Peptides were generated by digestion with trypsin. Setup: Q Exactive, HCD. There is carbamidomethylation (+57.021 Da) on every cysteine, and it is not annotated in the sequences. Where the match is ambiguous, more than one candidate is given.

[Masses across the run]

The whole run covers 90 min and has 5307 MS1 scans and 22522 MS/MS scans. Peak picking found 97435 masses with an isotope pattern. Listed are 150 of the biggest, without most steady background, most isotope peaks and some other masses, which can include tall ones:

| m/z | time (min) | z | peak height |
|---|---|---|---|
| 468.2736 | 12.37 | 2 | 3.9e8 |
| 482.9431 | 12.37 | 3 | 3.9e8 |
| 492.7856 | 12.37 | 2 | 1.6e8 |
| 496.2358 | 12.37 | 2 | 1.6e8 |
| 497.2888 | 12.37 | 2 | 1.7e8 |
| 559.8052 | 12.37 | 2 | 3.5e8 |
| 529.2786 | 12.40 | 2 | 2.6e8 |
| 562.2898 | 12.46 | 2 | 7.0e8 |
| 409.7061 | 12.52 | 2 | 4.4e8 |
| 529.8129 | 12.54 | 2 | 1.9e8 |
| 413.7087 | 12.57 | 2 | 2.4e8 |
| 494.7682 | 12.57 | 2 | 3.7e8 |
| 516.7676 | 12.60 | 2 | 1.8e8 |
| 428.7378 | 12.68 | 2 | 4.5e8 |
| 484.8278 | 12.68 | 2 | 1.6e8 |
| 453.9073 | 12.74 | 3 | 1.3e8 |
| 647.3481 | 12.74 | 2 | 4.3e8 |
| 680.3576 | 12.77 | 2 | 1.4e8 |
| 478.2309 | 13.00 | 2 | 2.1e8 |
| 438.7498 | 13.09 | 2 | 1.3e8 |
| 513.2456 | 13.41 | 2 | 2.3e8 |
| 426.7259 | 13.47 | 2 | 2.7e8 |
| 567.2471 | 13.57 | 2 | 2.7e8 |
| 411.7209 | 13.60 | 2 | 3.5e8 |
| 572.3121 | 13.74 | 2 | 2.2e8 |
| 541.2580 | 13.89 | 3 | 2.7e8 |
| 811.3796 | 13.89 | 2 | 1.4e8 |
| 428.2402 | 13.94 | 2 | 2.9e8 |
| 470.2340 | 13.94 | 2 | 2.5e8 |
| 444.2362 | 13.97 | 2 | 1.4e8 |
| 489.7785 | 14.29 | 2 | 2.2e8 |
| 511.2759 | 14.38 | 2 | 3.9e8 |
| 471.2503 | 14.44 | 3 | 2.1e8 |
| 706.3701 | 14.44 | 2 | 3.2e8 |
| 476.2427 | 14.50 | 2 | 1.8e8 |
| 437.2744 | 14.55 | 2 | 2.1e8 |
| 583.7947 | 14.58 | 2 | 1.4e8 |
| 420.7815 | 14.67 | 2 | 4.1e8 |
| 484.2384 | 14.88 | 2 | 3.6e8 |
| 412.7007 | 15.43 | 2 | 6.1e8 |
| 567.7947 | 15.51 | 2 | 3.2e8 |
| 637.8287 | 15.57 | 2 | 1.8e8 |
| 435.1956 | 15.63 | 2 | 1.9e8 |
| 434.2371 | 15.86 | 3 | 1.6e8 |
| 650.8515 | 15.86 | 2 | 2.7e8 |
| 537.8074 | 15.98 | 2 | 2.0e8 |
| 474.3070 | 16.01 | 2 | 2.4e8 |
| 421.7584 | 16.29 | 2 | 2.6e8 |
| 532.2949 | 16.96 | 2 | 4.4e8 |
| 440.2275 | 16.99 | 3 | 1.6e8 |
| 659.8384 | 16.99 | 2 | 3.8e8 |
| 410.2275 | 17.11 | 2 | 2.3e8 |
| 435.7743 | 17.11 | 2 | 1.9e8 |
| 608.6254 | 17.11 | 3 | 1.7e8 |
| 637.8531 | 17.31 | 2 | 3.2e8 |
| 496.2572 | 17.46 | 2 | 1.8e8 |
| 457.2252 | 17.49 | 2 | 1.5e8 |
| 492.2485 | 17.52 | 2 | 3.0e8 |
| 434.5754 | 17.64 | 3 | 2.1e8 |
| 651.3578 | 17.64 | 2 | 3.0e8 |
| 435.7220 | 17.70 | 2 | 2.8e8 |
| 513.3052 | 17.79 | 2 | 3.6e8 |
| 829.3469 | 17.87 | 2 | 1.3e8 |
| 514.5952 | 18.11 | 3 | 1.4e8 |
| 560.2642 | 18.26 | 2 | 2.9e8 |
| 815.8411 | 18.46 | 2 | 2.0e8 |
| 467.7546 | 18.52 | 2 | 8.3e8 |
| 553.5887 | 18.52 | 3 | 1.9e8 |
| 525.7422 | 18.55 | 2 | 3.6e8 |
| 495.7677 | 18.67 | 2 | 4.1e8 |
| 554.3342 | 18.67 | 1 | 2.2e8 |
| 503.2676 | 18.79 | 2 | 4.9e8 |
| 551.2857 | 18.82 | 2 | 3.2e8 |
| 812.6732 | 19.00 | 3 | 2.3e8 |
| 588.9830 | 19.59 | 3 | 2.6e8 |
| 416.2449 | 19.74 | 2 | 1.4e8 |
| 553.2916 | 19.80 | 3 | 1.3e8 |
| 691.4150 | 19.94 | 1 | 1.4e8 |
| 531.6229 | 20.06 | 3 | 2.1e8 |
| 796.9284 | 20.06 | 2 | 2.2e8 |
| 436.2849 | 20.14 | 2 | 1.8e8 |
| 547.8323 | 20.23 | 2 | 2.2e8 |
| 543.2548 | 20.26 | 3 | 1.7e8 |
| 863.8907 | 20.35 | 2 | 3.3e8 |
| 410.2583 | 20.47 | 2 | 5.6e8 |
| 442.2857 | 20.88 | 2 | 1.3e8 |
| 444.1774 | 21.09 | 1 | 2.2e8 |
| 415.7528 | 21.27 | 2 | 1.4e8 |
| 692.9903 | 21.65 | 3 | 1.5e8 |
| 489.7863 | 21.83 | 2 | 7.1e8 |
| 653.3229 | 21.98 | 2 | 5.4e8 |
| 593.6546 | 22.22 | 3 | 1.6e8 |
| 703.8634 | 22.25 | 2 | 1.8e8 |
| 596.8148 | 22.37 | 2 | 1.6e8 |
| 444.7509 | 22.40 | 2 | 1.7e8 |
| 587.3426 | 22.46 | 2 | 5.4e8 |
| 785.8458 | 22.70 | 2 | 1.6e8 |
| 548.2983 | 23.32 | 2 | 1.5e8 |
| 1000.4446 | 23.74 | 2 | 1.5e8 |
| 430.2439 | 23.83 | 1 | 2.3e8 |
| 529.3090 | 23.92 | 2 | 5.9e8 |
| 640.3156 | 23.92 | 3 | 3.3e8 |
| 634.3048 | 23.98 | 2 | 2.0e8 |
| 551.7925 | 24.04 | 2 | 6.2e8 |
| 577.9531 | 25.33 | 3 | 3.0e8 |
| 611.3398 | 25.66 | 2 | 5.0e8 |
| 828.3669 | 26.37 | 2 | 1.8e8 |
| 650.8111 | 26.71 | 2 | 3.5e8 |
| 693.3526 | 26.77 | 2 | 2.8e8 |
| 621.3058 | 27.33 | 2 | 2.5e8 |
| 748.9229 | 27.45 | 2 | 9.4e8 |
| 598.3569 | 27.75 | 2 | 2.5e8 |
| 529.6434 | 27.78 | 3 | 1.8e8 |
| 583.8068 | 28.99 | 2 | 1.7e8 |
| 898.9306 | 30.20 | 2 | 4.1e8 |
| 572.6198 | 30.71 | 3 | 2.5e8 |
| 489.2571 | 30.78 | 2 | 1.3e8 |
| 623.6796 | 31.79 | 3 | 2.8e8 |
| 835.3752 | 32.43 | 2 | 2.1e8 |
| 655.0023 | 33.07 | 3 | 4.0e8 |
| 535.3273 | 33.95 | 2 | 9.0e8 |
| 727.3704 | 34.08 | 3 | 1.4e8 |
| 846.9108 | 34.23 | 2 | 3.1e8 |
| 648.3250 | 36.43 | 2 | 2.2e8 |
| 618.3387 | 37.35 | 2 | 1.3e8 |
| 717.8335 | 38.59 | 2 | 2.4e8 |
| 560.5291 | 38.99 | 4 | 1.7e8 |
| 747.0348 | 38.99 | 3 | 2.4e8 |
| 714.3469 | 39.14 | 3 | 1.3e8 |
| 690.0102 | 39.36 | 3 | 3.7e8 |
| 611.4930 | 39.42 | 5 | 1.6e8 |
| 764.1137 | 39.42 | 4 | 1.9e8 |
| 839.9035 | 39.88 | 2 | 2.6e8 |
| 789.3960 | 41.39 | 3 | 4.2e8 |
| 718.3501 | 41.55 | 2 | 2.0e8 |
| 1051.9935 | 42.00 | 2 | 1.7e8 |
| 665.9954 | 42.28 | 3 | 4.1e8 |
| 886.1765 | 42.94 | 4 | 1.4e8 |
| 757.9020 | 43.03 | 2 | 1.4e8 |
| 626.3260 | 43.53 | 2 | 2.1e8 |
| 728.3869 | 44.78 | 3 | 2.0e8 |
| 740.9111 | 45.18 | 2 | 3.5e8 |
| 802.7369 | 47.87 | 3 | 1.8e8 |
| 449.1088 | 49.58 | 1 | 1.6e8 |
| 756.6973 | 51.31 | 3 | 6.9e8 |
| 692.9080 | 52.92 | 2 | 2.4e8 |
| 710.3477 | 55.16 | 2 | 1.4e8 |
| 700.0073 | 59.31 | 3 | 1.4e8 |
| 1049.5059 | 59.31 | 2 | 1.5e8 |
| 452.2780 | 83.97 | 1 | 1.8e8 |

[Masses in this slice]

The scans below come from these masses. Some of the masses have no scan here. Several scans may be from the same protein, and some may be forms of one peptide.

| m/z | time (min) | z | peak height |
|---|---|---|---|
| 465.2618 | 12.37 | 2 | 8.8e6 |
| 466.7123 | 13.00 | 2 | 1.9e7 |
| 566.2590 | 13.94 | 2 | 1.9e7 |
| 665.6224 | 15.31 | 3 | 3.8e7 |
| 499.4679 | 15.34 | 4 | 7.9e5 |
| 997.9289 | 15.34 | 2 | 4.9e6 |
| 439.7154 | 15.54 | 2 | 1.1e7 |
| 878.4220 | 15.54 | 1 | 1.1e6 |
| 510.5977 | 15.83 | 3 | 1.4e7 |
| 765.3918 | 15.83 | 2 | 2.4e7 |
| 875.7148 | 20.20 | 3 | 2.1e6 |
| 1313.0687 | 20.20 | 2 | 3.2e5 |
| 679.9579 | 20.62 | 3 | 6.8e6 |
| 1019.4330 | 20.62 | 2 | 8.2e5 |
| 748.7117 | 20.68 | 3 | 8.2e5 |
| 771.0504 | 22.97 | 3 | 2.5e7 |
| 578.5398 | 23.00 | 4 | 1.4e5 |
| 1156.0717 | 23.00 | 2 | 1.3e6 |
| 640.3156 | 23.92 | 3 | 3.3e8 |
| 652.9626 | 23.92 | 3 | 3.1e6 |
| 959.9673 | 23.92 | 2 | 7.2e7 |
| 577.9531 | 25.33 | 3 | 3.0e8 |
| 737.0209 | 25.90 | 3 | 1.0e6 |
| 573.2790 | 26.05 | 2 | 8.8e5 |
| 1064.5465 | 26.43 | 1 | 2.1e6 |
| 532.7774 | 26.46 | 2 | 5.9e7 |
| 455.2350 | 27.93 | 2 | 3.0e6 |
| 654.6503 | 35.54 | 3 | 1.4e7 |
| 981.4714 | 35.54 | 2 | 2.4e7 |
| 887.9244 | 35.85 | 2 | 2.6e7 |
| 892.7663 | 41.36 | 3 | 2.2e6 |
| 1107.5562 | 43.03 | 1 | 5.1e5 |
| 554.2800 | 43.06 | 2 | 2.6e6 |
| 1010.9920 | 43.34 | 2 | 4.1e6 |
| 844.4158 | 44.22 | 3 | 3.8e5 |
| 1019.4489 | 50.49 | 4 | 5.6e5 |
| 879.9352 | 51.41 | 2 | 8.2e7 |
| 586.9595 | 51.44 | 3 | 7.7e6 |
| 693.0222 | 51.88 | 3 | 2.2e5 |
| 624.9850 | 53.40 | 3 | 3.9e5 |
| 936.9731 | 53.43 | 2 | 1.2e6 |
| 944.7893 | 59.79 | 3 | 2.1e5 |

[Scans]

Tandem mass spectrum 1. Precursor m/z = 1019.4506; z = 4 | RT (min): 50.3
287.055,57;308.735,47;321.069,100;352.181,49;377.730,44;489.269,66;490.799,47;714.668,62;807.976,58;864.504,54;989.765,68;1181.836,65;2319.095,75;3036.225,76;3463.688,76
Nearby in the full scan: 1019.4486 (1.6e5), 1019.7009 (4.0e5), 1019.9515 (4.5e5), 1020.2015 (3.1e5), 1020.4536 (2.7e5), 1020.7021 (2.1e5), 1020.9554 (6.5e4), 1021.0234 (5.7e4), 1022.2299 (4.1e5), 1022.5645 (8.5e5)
Sequences that fit:
  CCSDTPPEDCERDVADLFQSAVCSSETLVEKNDLK, toss-up
Annotated peaks: b2+ 321.069, y4+ 489.269

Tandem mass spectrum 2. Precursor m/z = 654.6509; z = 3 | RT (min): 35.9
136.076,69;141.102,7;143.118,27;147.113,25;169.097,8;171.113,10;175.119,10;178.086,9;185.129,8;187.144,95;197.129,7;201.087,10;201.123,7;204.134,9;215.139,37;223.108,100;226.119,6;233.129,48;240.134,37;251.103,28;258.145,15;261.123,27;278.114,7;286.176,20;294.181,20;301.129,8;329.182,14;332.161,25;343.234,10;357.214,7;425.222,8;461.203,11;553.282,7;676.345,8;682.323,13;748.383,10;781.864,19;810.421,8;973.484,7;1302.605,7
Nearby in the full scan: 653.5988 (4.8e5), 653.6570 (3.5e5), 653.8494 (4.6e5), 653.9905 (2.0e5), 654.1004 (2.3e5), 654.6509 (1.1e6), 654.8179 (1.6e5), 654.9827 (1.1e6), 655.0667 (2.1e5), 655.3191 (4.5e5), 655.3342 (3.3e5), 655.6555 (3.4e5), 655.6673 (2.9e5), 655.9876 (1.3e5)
Sequences that fit:
  [Carbamyl]-TLAAPYAEEYKEQMFK, very likely
Annotated peaks: immonium Y 136.076, b2-H2O+ 240.134, internal-APY 332.161, y1+ 147.113, y2+ 294.181, y12++ 781.864, b2+ 258.145, b3+ 329.182, y5+ 682.323, internal-PYAE 461.203, y3+ 425.222, y6+ 810.421, y7+ 973.484, y4+ 553.282, y10+ 1302.605

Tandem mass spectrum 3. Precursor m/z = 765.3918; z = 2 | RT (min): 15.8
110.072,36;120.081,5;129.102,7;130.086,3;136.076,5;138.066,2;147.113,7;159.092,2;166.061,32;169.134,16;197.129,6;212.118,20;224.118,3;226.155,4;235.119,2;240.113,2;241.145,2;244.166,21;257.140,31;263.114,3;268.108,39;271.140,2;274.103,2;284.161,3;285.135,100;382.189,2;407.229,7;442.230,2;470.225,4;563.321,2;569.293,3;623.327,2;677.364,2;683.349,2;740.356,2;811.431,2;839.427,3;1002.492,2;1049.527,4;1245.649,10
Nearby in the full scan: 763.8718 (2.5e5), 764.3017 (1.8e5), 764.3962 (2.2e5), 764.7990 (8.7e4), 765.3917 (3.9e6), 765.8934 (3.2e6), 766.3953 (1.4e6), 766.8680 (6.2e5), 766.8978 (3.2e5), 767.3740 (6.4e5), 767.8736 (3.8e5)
Sequences that fit:
  FHPVSGEVNGVYPK, near certain
Annotated peaks: b2+ 285.135, immonium H 110.072, a2+ 257.140, y2+ 244.166, internal-PV-CO 169.134, y12+ 1245.649, y1-H2O+ 129.102, y3+ 407.229, y1+ 147.113, internal-PV 197.129, immonium Y 136.076, immonium F 120.081, internal-PVSGE 470.225, y2-H2O+ 226.155, y10+ 1049.527, internal-PVSGEV 569.293, internal-PVS 284.161, y1-NH3+ 130.086, internal-VNG 271.140, y12++ 623.327, internal-HP 235.119, y13-NH3++ 683.349, internal-SGE 274.103, y6+ 677.364, b3+ 382.189, y5+ 563.321

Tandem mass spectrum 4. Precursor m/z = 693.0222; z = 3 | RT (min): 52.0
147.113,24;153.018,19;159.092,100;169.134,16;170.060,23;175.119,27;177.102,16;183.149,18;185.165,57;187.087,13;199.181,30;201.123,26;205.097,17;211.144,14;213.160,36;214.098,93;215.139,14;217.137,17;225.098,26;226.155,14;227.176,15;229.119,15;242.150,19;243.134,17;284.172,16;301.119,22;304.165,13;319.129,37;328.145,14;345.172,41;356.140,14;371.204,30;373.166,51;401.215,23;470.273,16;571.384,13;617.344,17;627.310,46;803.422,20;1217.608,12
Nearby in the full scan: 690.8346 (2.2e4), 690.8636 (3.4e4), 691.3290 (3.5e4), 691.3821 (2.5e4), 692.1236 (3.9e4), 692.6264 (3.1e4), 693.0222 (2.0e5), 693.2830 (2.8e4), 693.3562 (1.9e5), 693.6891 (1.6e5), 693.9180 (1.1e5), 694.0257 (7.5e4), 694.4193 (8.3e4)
Sequences that fit:
  WWIVGFATNAQWFVSHK, near certain
Annotated peaks: immonium W 159.092, b2+ 373.166, a2+ 345.172, y3+ 371.204, y1+ 147.113, y6+ 803.422, y5+ 617.344, y2+ 284.172, y3-H2O++ 177.102, y4+ 470.273, internal-VGF 304.165, y10+ 1217.608

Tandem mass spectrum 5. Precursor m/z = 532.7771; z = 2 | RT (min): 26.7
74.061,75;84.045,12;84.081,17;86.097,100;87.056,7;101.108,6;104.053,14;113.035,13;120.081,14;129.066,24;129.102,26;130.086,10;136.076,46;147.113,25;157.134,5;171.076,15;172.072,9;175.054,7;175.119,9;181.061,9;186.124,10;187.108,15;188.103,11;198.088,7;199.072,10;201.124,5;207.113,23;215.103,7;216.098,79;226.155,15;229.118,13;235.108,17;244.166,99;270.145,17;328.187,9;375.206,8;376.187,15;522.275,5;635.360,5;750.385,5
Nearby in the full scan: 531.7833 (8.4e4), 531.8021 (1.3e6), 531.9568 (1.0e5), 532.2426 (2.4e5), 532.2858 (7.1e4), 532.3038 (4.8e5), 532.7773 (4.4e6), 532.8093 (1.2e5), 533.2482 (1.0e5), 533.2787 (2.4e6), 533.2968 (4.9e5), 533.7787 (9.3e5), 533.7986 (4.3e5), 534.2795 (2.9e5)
Sequences that fit:
  TNVDIFMPK, near certain
Annotated peaks: immonium L/I 86.097, y2+ 244.166, b2+ 216.098, a1+ 74.061, y1-H2O+ 129.102, y1+ 147.113, immonium K-NH3 84.081, y2-H2O+ 226.155, internal-DIF 376.187, internal-VD-CO 187.108, immonium F 120.081, immonium M 104.053, internal-DI 229.118, a2+ 188.103, y1-NH3+ 130.086, b2-NH3+ 199.072, internal-VDI 328.187, y3+ 375.206, immonium N 87.056, internal-VD 215.103, b2-H2O+ 198.088, immonium K 101.108, y4+ 522.275, internal-DI-CO 201.124, y6+ 750.385, y5+ 635.360

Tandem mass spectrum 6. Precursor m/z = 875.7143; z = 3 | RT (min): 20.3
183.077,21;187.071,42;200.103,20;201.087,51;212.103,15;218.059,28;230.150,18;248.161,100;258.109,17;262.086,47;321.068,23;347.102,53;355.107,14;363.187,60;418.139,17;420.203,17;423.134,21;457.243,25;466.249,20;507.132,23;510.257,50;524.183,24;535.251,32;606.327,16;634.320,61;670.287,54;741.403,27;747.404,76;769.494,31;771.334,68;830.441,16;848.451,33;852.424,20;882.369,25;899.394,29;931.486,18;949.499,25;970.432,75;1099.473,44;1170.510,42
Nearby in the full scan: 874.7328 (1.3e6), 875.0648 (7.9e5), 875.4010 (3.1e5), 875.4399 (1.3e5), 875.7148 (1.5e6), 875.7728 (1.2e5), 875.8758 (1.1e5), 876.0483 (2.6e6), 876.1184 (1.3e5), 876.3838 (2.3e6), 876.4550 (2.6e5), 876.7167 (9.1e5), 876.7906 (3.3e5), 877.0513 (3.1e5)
Sequences that fit:
  KGYGEVLTTCCGEAEAQTCFDTK, near certain
Annotated peaks: y2+ 248.161, b7+ 747.404, y8+ 970.432, y6+ 771.334, b6+ 634.320, y3+ 363.187, y5+ 670.287, internal-CGE 347.102, internal-EA 201.087, y4+ 510.257, internal-TC 262.086, y9+ 1099.473, internal-GE 187.071, y10+ 1170.510, b8+ 848.451, b5+ 535.251, y7+ 899.394, internal-CG 218.059, b9+ 949.499, y7-NH3+ 882.369, internal-TCFD 524.183, internal-CC 321.068, internal-CCGE 507.132, internal-EA-H2O 183.077, internal-CFD 423.134, b9-H2O++ 466.249, internal-AQ 200.103, b9-H2O+ 931.486, y2-H2O+ 230.150, internal-CGEA 418.139, internal-GEA 258.109, a6+ 606.327, b8-H2O+ 830.441

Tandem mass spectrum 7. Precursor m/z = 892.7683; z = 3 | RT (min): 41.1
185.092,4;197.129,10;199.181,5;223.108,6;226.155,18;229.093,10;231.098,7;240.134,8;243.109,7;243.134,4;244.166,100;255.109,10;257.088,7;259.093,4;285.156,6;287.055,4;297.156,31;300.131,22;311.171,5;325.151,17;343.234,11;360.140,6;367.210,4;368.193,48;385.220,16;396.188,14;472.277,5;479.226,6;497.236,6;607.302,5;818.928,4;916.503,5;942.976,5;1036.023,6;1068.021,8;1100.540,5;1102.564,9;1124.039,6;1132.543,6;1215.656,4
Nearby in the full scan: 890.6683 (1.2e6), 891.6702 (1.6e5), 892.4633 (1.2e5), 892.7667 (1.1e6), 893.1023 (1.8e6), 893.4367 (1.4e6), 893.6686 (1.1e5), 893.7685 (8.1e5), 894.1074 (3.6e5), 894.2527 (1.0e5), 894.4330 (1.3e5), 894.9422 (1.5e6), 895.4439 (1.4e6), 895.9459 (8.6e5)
Sequences that fit:
  AGNGLESYTM[Oxidation]AVNHLADLTTEEVPK, near certain
Annotated peaks: y2+ 244.166, b4+ 300.131, y2-H2O+ 226.155, b5-NH3+ 396.188, y3+ 343.234, internal-VP 197.129, internal-GNG 229.093, y10+ 1102.564, y19++ 1068.021, internal-TE 231.098, b3+ 243.109, y20++ 1132.543, internal-TEE 360.140, y19-CH4SO++ 1036.023, internal-NGL 285.156, y20-NH3++ 1124.039, y17++ 942.976, y20-CH4SO++ 1100.540, y8+ 916.503, y4+ 472.277, y15++ 818.928, y11+ 1215.656, internal-EE 259.093, internal-LE 243.134

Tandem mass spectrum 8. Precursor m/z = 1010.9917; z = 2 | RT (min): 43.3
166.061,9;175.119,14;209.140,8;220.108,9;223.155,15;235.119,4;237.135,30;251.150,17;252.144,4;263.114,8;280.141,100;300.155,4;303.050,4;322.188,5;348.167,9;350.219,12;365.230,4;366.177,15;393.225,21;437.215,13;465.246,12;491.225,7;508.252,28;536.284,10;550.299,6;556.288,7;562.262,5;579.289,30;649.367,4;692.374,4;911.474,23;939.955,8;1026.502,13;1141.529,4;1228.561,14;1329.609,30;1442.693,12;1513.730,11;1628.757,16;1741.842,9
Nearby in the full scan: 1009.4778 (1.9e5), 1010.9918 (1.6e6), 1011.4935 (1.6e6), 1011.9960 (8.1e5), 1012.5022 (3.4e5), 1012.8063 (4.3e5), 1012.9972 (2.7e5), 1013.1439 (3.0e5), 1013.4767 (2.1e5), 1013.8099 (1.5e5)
Sequences that fit:
  LAHAYAPDMERFEAMLR, likely
Annotated peaks: b4+ 393.225, y13+ 1628.757, y1+ 175.119, b5+ 556.288, b3+ 322.188, a4+ 365.230

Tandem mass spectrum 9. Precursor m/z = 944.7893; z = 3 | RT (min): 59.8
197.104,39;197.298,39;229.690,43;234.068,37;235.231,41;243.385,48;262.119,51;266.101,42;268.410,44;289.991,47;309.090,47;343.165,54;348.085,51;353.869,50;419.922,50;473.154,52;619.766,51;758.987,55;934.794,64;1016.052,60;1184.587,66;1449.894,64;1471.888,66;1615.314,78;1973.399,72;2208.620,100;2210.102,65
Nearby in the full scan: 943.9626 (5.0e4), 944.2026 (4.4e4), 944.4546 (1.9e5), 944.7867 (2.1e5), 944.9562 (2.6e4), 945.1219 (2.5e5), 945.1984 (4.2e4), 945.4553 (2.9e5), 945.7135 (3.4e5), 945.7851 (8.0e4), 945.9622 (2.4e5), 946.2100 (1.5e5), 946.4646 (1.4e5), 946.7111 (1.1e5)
Sequences that fit:
  LRQFYQPHNLRFYQMTGQDFGW, toss-up
Annotated peaks: b9+ 1184.587, y2+ 262.119

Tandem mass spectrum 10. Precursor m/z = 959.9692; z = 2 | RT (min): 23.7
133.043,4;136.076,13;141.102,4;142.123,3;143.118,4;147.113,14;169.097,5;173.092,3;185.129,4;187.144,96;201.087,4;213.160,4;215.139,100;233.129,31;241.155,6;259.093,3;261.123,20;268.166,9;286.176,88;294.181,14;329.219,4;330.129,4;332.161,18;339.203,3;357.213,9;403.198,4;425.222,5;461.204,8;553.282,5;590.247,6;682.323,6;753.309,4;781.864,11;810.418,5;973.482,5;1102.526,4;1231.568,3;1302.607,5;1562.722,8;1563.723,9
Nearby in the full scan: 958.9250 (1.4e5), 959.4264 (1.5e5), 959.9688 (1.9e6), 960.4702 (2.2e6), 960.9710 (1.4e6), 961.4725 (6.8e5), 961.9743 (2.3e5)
Compared with scan 2, this peptide measures about 43.01 Da lighter. The peaks in common include that scan's y2+, y3+, y4+, y5+, y6+, y7+, y10+ and y12++. Moved by the same mass: that scan's b2+ to 215.139, b3+ to 286.176.
Sequences that fit:
  TLAAPYAEEYKEQMFK, near certain
Annotated peaks: b2+ 215.139, a2+ 187.144, b3+ 286.176, internal-PY-CO 233.129, internal-PY 261.123, internal-APY 332.161, y1+ 147.113, y2+ 294.181, immonium Y 136.076, y12++ 781.864, y12+ iso1 1563.723, b4+ 357.213, b3-H2O+ 268.166, y12+ 1562.722, internal-PYAE 461.204, internal-PYAEE 590.247, y5+ 682.323, internal-AP 169.097, y6+ 810.418, y3+ 425.222, y7+ 973.482, y10+ 1302.607, y4+ 553.282, a4+ 329.219, internal-AP-CO 141.102, internal-AEE 330.129, internal-PYAEEY 753.309, internal-LA 185.129, y8+ 1102.526, internal-AE 201.087, internal-AAPY 403.198, b4-H2O+ 339.203, y9+ 1231.568, internal-EE 259.093, internal-AE-CO 173.092

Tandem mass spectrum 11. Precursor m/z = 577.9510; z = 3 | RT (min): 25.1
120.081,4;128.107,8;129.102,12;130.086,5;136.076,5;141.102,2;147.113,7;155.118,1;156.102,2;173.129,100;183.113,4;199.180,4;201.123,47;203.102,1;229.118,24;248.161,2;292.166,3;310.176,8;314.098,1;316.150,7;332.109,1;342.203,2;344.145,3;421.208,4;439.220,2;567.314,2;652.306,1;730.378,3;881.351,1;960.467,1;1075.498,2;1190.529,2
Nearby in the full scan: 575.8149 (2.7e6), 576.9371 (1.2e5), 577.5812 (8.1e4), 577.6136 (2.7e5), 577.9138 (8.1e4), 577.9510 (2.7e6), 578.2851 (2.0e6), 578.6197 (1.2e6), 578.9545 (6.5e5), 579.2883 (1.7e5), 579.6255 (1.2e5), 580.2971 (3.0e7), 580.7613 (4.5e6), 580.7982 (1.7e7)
Sequences that fit:
  SIDLLDDTEYKEYK, near certain
Annotated peaks: a2+ 173.129, b2+ 201.123, internal-ID 229.118, y1-H2O+ 129.102, y2+ 310.176, y1+ 147.113, b3+ 316.150, y1-NH3+ 130.086, immonium Y 136.076, y3-H2O+ 421.208, b2-H2O+ 183.113, y2-H2O+ 292.166, y5+ 730.378, internal-LDD 344.145, y4+ 567.314, y9+ 1190.529, y8+ 1075.498, y3+ 439.220, internal-IDL 342.203, y10++ 652.306, internal-DDT-H2O 314.098, y7+ 960.467, internal-DDT 332.109

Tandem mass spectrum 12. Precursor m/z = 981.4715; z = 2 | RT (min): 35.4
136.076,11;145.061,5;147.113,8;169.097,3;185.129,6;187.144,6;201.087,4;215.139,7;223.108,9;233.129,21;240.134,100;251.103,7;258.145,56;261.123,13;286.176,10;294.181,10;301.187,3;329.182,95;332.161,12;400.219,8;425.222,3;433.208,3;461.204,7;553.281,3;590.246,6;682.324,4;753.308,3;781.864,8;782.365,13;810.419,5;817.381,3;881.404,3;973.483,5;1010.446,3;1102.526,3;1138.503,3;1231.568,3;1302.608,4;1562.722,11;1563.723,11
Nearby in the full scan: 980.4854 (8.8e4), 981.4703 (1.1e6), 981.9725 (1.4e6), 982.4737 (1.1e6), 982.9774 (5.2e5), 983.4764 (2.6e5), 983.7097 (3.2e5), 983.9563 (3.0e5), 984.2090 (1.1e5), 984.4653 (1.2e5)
The same neutral mass as scan 2, in a different charge state. The peaks in common include scan 2's y2+, y3+, y4+, y5+, y6+, y7+, y10+ and y12++.
Sequences that fit:
  [Carbamyl]-TLAAPYAEEYKEQMFK, very likely
Annotated peaks: b2-H2O+ 240.134, b3+ 329.182, b2+ 258.145, internal-PY-CO 233.129, internal-PY 261.123, y12++ iso1 782.365, internal-APY 332.161, y12+ iso1 1563.723, immonium Y 136.076, y12+ 1562.722, y2+ 294.181, y12++ 781.864, b4+ 400.219, y1+ 147.113, internal-PYAE 461.204, internal-PYAEE 590.246, internal-LA 185.129, b1+ 145.061, y6+ 810.419, y7+ 973.483, y5+ 682.324, y10+ 1302.608, internal-AE 201.087, y4+ 553.281, internal-PYAEEY 753.308, y3+ 425.222, y9+ 1231.568, a3+ 301.187, y8+ 1102.526, internal-AP 169.097, y13++ 817.381

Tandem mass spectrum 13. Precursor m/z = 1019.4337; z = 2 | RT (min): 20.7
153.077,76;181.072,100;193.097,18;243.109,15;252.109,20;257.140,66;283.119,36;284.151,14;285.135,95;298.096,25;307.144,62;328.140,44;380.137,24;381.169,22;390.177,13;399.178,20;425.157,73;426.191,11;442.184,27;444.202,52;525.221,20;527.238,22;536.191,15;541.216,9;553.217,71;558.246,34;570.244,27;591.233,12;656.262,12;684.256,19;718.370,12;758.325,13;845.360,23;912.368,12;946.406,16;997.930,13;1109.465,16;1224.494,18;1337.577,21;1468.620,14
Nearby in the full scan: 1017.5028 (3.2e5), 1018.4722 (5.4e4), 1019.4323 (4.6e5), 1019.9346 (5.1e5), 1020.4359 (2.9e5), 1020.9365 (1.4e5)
Sequences that fit:
  [Carbamyl]-HFNQMLDYTSAENHCK, very likely
Annotated peaks: b1+ 181.072, a1+ 153.077, b3-NH3+ 425.157, b4-NH3+ 553.217, y2+ 307.144, y3+ 444.202, b2+ 328.140, y4+ 558.246, b3+ 442.184, b4+ 570.244, internal-HC 298.096, y7+ 845.360, y11+ 1337.577, internal-NH 252.109, b5-NH3+ 684.256, y10+ 1224.494, y9+ 1109.465, y8+ 946.406, internal-NQ 243.109, y12+ 1468.620, y6+ 758.325, internal-FNQ 390.177, b7-NH3+ 912.368, y3-H2O+ 426.191, y4-NH3+ 541.216

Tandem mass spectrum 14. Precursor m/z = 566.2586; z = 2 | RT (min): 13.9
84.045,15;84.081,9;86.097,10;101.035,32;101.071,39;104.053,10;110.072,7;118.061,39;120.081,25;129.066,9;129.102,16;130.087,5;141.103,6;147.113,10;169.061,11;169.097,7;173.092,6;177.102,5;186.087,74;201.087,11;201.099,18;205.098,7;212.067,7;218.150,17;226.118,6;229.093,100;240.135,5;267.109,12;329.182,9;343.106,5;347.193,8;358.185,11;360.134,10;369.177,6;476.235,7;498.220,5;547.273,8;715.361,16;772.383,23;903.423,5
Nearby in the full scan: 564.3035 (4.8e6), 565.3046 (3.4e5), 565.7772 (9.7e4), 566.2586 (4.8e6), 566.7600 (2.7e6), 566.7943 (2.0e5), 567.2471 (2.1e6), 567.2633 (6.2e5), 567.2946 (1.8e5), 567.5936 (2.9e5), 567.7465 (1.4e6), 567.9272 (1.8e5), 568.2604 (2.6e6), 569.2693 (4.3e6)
Sequences that fit:
  [Carbamyl]-GQMGPAAEEAK, likely
Annotated peaks: b2+ 229.093, immonium Q 101.071, b1+ 101.035, y8+ 772.383, a2+ 201.099, y2+ 218.150, y1-H2O+ 129.102, y7+ 715.361, immonium E-H2O 84.045, internal-AE 201.087, y7++ 358.185, immonium M 104.053, y1+ 147.113, b3+ 360.134, immonium K-NH3 84.081, y3-H2O+ 329.182, y3+ 347.193, y5+ 547.273, b2-NH3+ 212.067, y4+ 476.235, internal-PA 169.097, internal-PA-CO 141.103, internal-AE-CO 173.092, internal-GPA 226.118, internal-PAAE 369.177, internal-PAAEE 498.220, internal-PAA 240.135, y1-NH3+ 130.087, y9+ 903.423, b3-NH3+ 343.106

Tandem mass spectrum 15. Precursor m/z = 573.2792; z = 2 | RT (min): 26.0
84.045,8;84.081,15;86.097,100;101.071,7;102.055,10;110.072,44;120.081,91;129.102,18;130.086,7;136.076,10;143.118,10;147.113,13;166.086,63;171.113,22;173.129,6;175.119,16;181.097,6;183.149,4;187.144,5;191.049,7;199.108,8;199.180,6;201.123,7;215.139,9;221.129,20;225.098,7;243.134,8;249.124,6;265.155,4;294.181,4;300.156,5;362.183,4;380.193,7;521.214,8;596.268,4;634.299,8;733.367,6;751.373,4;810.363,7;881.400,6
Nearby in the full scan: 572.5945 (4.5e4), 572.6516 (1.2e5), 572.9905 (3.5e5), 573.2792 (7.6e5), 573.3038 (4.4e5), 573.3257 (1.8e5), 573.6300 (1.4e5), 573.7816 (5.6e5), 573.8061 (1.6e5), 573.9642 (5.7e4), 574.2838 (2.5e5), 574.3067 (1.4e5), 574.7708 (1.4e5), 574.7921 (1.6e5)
Sequences that fit:
  ELHSEVDAVF, near certain
Annotated peaks: immonium L/I 86.097, immonium F 120.081, y1+ 166.086, immonium H 110.072, internal-AV 171.113, internal-AV-CO 143.118, a1+ 102.055, a2+ 215.139, b2+ 243.134, immonium E-H2O 84.045, internal-HS 225.098, b3+ 380.193, b7+ 810.363, b8+ 881.400, b3-H2O+ 362.183, b5+ 596.268, y2+ 265.155

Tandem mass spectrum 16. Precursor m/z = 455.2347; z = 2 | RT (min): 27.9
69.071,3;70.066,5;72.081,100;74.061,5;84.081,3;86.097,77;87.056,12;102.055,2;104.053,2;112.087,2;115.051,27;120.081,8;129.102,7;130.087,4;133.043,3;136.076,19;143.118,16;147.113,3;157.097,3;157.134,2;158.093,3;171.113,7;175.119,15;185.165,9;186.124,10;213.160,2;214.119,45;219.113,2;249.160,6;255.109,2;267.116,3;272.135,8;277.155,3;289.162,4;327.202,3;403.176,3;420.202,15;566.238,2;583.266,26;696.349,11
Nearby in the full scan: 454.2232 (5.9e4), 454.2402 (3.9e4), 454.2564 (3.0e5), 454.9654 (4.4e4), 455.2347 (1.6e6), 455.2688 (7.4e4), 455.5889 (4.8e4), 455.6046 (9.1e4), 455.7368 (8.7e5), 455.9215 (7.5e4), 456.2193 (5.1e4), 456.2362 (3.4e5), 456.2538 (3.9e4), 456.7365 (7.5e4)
Sequences that fit:
  [Carbamyl]-AVIYMNR, very likely
Annotated peaks: immonium V 72.081, immonium L/I 86.097, b2+ 214.119, b1+ 115.051, y4+ 583.266, immonium Y 136.076, y3+ 420.202, y1+ 175.119, a1+ 87.056, y5+ 696.349, a2+ 186.124, internal-VI-CO 185.165, y2-NH3+ 272.135, internal-IY-CO 249.160, y2+ 289.162, internal-IY 277.155, b3+ 327.202, y1-NH3+ 158.093, y3-NH3+ 403.176, immonium R-NH3 112.087, immonium M 104.053, internal-VI 213.160, y4-NH3+ 566.238

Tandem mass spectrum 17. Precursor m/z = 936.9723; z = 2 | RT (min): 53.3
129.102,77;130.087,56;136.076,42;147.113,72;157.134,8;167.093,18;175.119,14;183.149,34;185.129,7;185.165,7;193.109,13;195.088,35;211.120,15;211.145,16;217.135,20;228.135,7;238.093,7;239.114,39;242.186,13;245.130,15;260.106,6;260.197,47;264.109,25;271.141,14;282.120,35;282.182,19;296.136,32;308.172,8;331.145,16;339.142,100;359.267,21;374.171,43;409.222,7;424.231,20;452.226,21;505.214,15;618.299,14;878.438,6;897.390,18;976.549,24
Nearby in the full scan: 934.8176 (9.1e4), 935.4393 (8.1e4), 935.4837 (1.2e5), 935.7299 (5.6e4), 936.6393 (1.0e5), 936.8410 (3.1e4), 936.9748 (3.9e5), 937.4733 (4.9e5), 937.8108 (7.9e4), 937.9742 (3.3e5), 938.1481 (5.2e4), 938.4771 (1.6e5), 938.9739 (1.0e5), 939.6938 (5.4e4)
Sequences that fit:
  [Carbamyl]-THGICVADPFEMIVLK, toss-up
Annotated peaks: b3+ 339.142, y1-H2O+ 129.102, y1+ 147.113, y1-NH3+ 130.087, y2+ 260.197, internal-PFE 374.171, internal-HG 195.088, b2+ 282.120, b2-H2O+ 264.109, y8+ 976.549, y3+ 359.267, b4+ 452.226, a4+ 424.231, internal-PF-CO 217.135, b8+ 897.390, internal-HG-CO 167.093, internal-GIC 331.145, internal-PF 245.130, internal-PFEM 505.214, internal-PFEMI 618.299, y2-H2O+ 242.186, internal-HGI 308.172, internal-CV 260.106

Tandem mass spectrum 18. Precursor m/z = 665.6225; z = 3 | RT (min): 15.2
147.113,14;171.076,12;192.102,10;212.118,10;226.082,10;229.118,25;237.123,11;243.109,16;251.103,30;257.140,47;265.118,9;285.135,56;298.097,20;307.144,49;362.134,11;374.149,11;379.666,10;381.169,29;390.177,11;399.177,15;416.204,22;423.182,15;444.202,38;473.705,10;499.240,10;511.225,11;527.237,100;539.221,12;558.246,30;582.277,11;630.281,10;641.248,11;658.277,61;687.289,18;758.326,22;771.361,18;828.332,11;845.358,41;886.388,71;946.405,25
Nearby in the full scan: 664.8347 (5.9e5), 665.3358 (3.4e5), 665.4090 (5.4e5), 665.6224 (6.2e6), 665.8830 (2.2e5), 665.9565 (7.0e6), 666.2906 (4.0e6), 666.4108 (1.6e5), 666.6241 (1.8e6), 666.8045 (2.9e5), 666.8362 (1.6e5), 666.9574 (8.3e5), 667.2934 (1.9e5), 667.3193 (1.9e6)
Against scan 13, the neutral mass is about 43.01 Da lighter. Shared peaks include scan 13's y2+, y3+, y4+, y6+, y7+ and y8+. Shifted by that mass: that scan's b2+ to 285.135, b3+ to 399.177, b4+ to 527.237.
Sequences that fit:
  HFNQMLDYTSAENHCK, near certain
Annotated peaks: b4+ 527.237, b7+ 886.388, b5+ 658.277, b2+ 285.135, y2+ 307.144, a2+ 257.140, y7+ 845.358, y3+ 444.202, y4+ 558.246, b3-H2O+ 381.169, internal-LD 229.118, y8+ 946.405, y6+ 758.326, internal-HC 298.097, b6+ 771.361, y5+ 687.289, internal-NQ 243.109, b3+ 399.177, y7++ 423.182, y1+ 147.113, y7-NH3+ 828.332, b5-NH3+ 641.248, internal-YT-CO 237.123, internal-FNQ 390.177, internal-NQM 374.149, a5+ 630.281, a4+ 499.240, y6++ 379.666, y8++ 473.705, internal-YT 265.118

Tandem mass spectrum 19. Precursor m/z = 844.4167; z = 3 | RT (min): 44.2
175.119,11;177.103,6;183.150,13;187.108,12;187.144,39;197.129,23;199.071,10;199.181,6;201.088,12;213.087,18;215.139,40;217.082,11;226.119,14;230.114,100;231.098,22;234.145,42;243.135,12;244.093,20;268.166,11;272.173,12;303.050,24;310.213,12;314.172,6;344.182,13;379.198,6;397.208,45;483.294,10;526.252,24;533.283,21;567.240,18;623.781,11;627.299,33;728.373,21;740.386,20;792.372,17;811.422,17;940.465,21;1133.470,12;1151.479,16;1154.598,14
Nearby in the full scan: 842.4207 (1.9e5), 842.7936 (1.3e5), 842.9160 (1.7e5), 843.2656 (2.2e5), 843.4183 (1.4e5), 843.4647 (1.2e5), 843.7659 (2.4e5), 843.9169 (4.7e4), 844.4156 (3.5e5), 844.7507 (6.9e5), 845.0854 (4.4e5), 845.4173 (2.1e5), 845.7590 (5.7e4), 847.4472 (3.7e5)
Sequences that fit:
  YGGGFHSTQDTILTLEALTEYSK, very likely
Annotated peaks: y3+ 397.208, y2+ 234.145, y5+ 627.299, y4+ 526.252, y8+ 940.465, y6+ 740.386, b11-H2O++ 567.240, y7+ 811.422, b11+ 1151.479, y10+ 1154.598, internal-TLE 344.182, b11-H2O+ 1133.470, b12-H2O++ 623.781, y3-H2O+ 379.198, internal-LEA 314.172

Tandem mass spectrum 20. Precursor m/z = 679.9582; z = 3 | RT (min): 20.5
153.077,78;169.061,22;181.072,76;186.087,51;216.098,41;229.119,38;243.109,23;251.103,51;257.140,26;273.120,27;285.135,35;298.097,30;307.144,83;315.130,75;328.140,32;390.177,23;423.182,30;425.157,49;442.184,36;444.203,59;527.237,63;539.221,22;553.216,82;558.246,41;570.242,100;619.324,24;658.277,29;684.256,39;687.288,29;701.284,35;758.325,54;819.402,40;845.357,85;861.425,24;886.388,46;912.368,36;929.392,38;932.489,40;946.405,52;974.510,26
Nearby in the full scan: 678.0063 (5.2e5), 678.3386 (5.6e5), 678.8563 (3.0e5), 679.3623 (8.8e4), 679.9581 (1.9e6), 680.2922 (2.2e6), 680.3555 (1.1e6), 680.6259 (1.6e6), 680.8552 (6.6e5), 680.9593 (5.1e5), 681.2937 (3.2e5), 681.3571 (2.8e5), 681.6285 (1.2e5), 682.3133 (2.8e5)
The same neutral mass as scan 13, in a different charge state and at about the same time. The peaks in common include scan 13's b3+, b4+, y2+, y3+, y4+, y6+, y7+ and y8+.
Sequences that fit:
  [Carbamyl]-HFNQMLDYTSAENHCK, very likely
Annotated peaks: b4+ 570.242, y7+ 845.357, y2+ 307.144, b4-NH3+ 553.216, a1+ 153.077, b1+ 181.072, internal-AEN 315.130, y3+ 444.203, y6+ 758.325, y8+ 946.405, b3-NH3+ 425.157, y4+ 558.246, b5-NH3+ 684.256, b7+ 929.392, internal-LD 229.119, b3+ 442.184, b7-NH3+ 912.368, b5+ 701.284, b2+ 328.140, y7++ 423.182, internal-HC 298.097, y5+ 687.288, internal-FNQ 390.177, internal-NQ 243.109

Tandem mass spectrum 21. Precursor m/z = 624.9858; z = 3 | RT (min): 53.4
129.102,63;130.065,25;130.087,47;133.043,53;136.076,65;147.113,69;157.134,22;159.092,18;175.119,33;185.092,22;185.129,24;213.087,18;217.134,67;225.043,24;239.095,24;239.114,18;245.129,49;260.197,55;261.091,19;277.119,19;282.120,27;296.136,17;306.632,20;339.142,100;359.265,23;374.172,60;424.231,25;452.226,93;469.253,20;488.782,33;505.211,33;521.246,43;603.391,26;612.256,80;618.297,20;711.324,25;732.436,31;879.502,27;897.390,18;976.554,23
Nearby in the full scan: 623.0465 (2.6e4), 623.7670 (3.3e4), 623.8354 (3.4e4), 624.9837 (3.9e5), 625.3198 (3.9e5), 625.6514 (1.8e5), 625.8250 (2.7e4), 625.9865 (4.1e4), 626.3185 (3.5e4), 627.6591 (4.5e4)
Sequences that fit:
  [Carbamyl]-THGICVADPFEMIVLK, very likely
Annotated peaks: b3+ 339.142, b4+ 452.226, b5+ 612.256, y1+ 147.113, internal-PF-CO 217.134, y1-H2O+ 129.102, internal-PFE 374.172, y2+ 260.197, immonium C(cam) 133.043, internal-PF 245.129, y1-NH3+ 130.087, internal-FEMI 521.246, y8++ 488.782, internal-PFEM 505.211, y6+ 732.436, y7+ 879.502, b2+ 282.120, y5+ 603.391, b6+ 711.324, a4+ 424.231, y8+ 976.554, y3+ 359.265, internal-DP-CO 185.092, b5++ 306.632, internal-PFEMI 618.297, internal-EM 261.091, internal-FE 277.119, internal-DP 213.087, b8+ 897.390

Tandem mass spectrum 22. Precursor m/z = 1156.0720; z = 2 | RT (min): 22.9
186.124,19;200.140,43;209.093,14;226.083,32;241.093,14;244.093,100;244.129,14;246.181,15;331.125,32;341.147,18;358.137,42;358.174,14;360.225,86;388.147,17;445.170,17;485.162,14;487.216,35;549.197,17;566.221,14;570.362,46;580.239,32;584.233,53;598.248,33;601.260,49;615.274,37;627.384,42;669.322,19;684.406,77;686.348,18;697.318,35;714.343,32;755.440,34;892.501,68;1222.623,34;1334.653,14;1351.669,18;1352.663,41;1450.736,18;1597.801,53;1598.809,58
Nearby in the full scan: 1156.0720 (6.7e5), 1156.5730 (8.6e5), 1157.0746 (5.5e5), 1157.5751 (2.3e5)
Sequences that fit:
  VGSNENIFVESQDHAGGPLNVK, near certain
Annotated peaks: internal-NE 244.093, y3+ 360.225, y7+ 684.406, y9+ 892.501, y15+ iso1 1598.809, y15+ 1597.801, b6-NH3+ 584.233, b6+ 601.260, y5+ 570.362, internal-NEN 358.137, y6+ 627.384, b7-NH3+ 697.318, b5+ 487.216, y8+ 755.440, y12+ 1222.623, b7+ 714.343, internal-NE-H2O 226.083, internal-SNE 331.125, y14+ 1450.736, y13+ 1351.669, b4-NH3+ 341.147, a7+ 686.348, internal-GSNE 388.147, internal-SNEN 445.170, y2+ 246.181, b4+ 358.174, b3+ 244.129

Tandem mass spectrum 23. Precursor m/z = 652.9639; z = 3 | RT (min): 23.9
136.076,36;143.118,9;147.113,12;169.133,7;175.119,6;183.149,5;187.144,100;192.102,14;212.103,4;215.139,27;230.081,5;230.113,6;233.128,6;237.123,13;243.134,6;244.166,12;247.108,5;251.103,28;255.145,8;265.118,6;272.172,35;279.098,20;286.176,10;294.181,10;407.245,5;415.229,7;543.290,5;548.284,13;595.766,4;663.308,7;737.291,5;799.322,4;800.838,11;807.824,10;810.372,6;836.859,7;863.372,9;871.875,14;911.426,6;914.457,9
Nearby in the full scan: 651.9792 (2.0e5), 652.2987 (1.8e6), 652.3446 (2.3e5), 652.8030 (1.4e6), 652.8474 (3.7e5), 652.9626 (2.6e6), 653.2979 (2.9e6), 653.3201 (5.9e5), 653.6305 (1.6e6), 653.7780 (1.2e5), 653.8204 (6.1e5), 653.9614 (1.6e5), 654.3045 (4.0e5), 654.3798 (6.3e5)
Sequences that fit:
  TLAAPYAEEYKEQMFK + a calcium ion in place of two protons (+37.947 Da) (site open), toss-up
Annotated peaks: a2+ 187.144, immonium Y 136.076, b2+ 215.139, y14++ 871.875, y1+ 147.113, y12++ 800.838, b3+ 286.176, y2+ 294.181

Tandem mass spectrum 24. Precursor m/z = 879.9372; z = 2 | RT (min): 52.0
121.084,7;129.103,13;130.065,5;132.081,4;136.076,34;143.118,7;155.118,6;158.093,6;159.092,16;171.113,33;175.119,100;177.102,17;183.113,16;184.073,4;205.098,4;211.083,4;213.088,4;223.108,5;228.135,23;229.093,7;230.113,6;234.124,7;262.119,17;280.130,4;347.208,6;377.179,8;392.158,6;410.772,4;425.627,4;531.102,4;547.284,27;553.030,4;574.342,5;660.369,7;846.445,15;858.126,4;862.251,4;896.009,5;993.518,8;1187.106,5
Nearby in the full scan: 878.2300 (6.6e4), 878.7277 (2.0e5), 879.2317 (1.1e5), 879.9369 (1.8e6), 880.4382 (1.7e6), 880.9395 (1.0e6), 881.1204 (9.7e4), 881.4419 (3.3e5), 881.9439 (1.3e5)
Sequences that fit:
  IGGFNNYFWIGLSDR, near certain
Annotated peaks: y1+ 175.119, immonium Y 136.076, b2+ 171.113, y5+ 547.284, b3+ 228.135, internal-GF-CO 177.102, internal-FN 262.119, immonium W 159.092, y7+ 846.445, y3+ 377.179, y8+ 993.518, a2+ 143.118, internal-NN 229.093, y6+ 660.369, internal-FN-CO 234.124, internal-NNY 392.158, y1-NH3+ 158.093, internal-GF 205.098

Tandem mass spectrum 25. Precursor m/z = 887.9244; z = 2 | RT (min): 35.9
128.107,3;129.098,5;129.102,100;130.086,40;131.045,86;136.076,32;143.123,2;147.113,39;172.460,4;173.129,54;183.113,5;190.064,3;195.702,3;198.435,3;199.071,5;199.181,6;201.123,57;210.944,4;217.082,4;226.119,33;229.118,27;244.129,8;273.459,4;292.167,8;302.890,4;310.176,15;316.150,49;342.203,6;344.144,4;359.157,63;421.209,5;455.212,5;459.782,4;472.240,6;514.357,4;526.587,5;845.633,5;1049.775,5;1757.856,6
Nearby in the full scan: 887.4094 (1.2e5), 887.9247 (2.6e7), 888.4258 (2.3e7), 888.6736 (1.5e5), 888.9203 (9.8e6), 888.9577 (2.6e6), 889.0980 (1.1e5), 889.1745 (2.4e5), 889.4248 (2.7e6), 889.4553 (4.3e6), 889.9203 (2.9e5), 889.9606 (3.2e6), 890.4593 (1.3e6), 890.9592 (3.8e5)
Sequences that fit:
  [Carbamyl]-SIDLLDDTEYKEYK, toss-up
Annotated peaks: y1-H2O+ 129.102, b1+ 131.045, b3+ 359.157, internal-ID-CO 201.123, y1-NH3+ 130.086, y1+ 147.113, b2-H2O+ 226.119, immonium Y 136.076, internal-ID 229.118, y2+ 310.176, y2-H2O+ 292.167, b2+ 244.129, internal-IDL 342.203, b4+ 472.240, y3-H2O+ 421.209, internal-DT-H2O 199.071, internal-LDD 344.144, internal-DT 217.082

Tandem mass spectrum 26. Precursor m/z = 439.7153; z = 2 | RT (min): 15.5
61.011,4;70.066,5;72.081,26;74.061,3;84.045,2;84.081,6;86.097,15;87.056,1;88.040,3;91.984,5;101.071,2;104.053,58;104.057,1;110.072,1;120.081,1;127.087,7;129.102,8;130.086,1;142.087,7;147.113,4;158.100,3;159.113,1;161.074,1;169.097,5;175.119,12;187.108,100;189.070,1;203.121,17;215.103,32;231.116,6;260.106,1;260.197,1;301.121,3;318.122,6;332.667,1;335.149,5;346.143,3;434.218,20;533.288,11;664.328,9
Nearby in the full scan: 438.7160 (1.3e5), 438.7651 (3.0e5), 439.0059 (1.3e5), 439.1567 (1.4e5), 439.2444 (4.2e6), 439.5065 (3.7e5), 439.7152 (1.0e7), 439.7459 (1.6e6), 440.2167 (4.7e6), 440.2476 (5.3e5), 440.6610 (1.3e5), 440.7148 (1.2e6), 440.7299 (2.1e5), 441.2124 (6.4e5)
Sequences that fit:
  DVMVVCR, near certain
Annotated peaks: a2+ 187.108, immonium M 104.053, b2+ 215.103, immonium V 72.081, y3+ 434.218, internal-VM-CO 203.121, y1+ 175.119, y4+ 533.288, y5+ 664.328, internal-VM 231.116, y2-NH3+ 318.122, y2+ 335.149, b3+ 346.143, a1+ 88.040, internal-VC 260.106, y5++ 332.667

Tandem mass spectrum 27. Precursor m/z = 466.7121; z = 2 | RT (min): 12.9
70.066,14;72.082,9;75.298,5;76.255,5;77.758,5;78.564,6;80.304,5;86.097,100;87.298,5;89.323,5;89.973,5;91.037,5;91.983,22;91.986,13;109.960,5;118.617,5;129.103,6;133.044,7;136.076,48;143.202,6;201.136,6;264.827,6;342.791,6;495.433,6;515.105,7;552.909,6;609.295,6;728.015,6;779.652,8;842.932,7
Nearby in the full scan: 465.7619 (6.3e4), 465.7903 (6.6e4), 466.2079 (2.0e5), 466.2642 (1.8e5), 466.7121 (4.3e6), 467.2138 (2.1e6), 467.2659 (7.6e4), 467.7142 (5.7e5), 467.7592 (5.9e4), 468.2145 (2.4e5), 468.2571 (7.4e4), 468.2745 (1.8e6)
Sequences that fit:
  KHCTACR, toss-up
Annotated peaks: immonium C(cam) 133.044

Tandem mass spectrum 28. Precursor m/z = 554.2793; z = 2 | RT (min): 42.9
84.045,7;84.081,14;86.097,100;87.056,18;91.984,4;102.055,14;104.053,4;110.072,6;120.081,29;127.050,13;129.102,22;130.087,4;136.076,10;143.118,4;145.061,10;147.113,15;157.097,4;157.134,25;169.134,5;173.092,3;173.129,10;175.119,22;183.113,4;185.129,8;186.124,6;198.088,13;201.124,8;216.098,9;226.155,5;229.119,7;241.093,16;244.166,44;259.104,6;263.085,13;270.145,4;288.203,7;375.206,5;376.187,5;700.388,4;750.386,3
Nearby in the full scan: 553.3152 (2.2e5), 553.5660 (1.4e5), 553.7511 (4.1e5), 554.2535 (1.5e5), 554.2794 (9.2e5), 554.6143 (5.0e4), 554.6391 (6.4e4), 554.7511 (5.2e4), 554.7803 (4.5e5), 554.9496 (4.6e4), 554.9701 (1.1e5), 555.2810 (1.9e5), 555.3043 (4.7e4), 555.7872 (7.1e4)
Relative to scan 5, this peptide measures about 43.00 Da heavier. Recurring here: scan 5's y1+, y2+, y3+ and y6+. Shifted by that mass: that scan's b2+ to 259.104.
Sequences that fit:
  [Carbamyl]-TNVDIFMPK, very likely
Annotated peaks: immonium L/I 86.097, y2+ 244.166, immonium F 120.081, y1-H2O+ 129.102, immonium N 87.056, b2-H2O+ 241.093, y1+ 147.113, immonium K-NH3 84.081, b1+ 145.061, internal-DI-CO 201.124, internal-DI 229.119, b2+ 259.104, y2-H2O+ 226.155, internal-DIF 376.187, y3+ 375.206, y1-NH3+ 130.087, immonium M 104.053, y6+ 750.386

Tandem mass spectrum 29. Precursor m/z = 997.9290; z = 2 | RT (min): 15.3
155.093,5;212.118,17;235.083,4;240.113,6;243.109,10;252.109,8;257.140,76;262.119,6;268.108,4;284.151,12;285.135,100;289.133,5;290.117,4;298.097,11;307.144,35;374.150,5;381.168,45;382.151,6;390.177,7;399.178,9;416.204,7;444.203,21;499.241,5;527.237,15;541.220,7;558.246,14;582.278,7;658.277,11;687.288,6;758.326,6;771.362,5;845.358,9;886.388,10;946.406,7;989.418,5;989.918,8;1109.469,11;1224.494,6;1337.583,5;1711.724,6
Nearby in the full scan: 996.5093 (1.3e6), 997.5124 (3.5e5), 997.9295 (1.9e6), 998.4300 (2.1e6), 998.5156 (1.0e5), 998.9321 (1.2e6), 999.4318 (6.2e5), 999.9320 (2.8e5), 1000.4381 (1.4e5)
Same neutral mass as scan 18, at another charge and at about the same time. The peaks in common include that scan's b7+, y2+, y3+, y4+, y5+, y6+, y7+ and y8+.
Sequences that fit:
  HFNQMLDYTSAENHCK, near certain
Annotated peaks: b2+ 285.135, a2+ 257.140, b3-H2O+ 381.168, y2+ 307.144, y3+ 444.203, b4+ 527.237, y4+ 558.246, b5+ 658.277, internal-HC 298.097, y9+ 1109.469, internal-NQ 243.109, b7+ 886.388, y7+ 845.358, b3+ 399.178, internal-NH 252.109, precursor-NH3++ iso1 989.918, internal-FNQ 390.177, y4-NH3+ 541.220, y8+ 946.406, y10+ 1224.494, b3-NH3+ 382.151, y6+ 758.326, y5+ 687.288, internal-FN 262.119, b6+ 771.362, y11+ 1337.583, precursor-NH3++ 989.418, y2-H2O+ 289.133, internal-NQM 374.150, a4+ 499.241, y2-NH3+ 290.117

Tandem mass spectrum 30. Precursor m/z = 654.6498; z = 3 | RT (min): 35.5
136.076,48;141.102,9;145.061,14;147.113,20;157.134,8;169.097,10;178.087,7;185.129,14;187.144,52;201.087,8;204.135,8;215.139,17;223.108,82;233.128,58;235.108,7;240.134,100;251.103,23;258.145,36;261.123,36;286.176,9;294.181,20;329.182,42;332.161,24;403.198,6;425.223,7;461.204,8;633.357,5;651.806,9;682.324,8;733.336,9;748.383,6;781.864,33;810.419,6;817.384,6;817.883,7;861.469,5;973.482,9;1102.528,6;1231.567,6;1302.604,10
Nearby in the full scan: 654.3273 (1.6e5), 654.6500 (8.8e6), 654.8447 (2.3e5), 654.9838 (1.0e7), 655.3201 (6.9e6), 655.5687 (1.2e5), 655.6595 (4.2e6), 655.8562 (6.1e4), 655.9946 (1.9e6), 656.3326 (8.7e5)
The same neutral mass as scan 12, at another charge and at about the same time. The peaks in common include scan 12's y5+, y6+, y7+, y8+, y9+, y10+, y12++ and y13++.
Sequences that fit:
  [Carbamyl]-TLAAPYAEEYKEQMFK, very likely
Annotated peaks: b2-H2O+ 240.134, internal-PY-CO 233.128, immonium Y 136.076, b3+ 329.182, internal-PY 261.123, b2+ 258.145, y12++ 781.864, internal-APY 332.161, y2+ 294.181, y1+ 147.113, internal-LA 185.129, b1+ 145.061, internal-AP 169.097, y10+ 1302.604, y11++ 733.336, internal-AP-CO 141.102, y10++ 651.806, y7+ 973.482, internal-PYAE 461.204, internal-LA-CO 157.134, internal-AE 201.087, y5+ 682.324, internal-YA 235.108, y3+ 425.223, y13++ iso1 817.883, internal-AAPY 403.198, y6+ 810.419, y13++ 817.384, y9+ 1231.567, y8+ 1102.528

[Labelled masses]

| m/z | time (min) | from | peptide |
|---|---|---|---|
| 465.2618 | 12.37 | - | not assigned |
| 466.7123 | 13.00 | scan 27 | KHCTACR (only a guess) |
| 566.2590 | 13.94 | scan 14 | [Carbamyl]-GQMGPAAEEAK (uncertain) |
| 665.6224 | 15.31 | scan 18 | HFNQMLDYTSAENHCK |
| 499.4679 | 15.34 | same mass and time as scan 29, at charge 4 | HFNQMLDYTSAENHCK |
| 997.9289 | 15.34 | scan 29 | HFNQMLDYTSAENHCK |
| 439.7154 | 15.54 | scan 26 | DVMVVCR |
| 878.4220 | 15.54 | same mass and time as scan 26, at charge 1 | DVMVVCR |
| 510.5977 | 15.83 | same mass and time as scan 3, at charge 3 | FHPVSGEVNGVYPK |
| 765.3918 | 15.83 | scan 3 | FHPVSGEVNGVYPK |
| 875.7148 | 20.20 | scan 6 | KGYGEVLTTCCGEAEAQTCFDTK |
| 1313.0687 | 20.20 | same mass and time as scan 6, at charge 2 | KGYGEVLTTCCGEAEAQTCFDTK |
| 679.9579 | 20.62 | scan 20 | [Carbamyl]-HFNQMLDYTSAENHCK |
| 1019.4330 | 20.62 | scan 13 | [Carbamyl]-HFNQMLDYTSAENHCK |
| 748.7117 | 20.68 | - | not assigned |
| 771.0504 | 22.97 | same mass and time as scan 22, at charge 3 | VGSNENIFVESQDHAGGPLNVK |
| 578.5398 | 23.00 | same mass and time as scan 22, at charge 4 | VGSNENIFVESQDHAGGPLNVK |
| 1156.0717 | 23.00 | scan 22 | VGSNENIFVESQDHAGGPLNVK |
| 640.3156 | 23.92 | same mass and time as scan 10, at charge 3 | TLAAPYAEEYKEQMFK |
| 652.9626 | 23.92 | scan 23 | TLAAPYAEEYKEQMFK + a calcium ion in place of two protons (+37.947 Da) (site open) (only a guess) |
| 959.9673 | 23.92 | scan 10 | TLAAPYAEEYKEQMFK |
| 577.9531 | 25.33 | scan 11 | SIDLLDDTEYKEYK |
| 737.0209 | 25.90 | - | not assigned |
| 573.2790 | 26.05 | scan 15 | ELHSEVDAVF |
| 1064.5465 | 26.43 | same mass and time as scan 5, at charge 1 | TNVDIFMPK |
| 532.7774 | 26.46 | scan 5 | TNVDIFMPK |
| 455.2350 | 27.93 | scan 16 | [Carbamyl]-AVIYMNR |
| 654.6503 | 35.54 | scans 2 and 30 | [Carbamyl]-TLAAPYAEEYKEQMFK |
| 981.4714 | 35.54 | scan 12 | [Carbamyl]-TLAAPYAEEYKEQMFK |
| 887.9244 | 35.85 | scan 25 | [Carbamyl]-SIDLLDDTEYKEYK (only a guess) |
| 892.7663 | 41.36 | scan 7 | AGNGLESYTM[Oxidation]AVNHLADLTTEEVPK |
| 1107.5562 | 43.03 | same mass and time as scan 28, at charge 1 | [Carbamyl]-TNVDIFMPK |
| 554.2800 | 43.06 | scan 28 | [Carbamyl]-TNVDIFMPK |
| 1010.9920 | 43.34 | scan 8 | LAHAYAPDMERFEAMLR (uncertain) |
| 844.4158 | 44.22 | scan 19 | YGGGFHSTQDTILTLEALTEYSK |
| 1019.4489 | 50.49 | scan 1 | CCSDTPPEDCERDVADLFQSAVCSSETLVEKNDLK (uncertain) |
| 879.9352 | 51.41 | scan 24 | IGGFNNYFWIGLSDR |
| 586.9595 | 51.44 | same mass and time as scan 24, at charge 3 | IGGFNNYFWIGLSDR |
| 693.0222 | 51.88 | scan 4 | WWIVGFATNAQWFVSHK |
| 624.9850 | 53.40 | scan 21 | [Carbamyl]-THGICVADPFEMIVLK |
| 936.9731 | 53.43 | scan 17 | [Carbamyl]-THGICVADPFEMIVLK (only a guess) |
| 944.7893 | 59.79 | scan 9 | LRQFYQPHNLRFYQMTGQDFGW (uncertain) |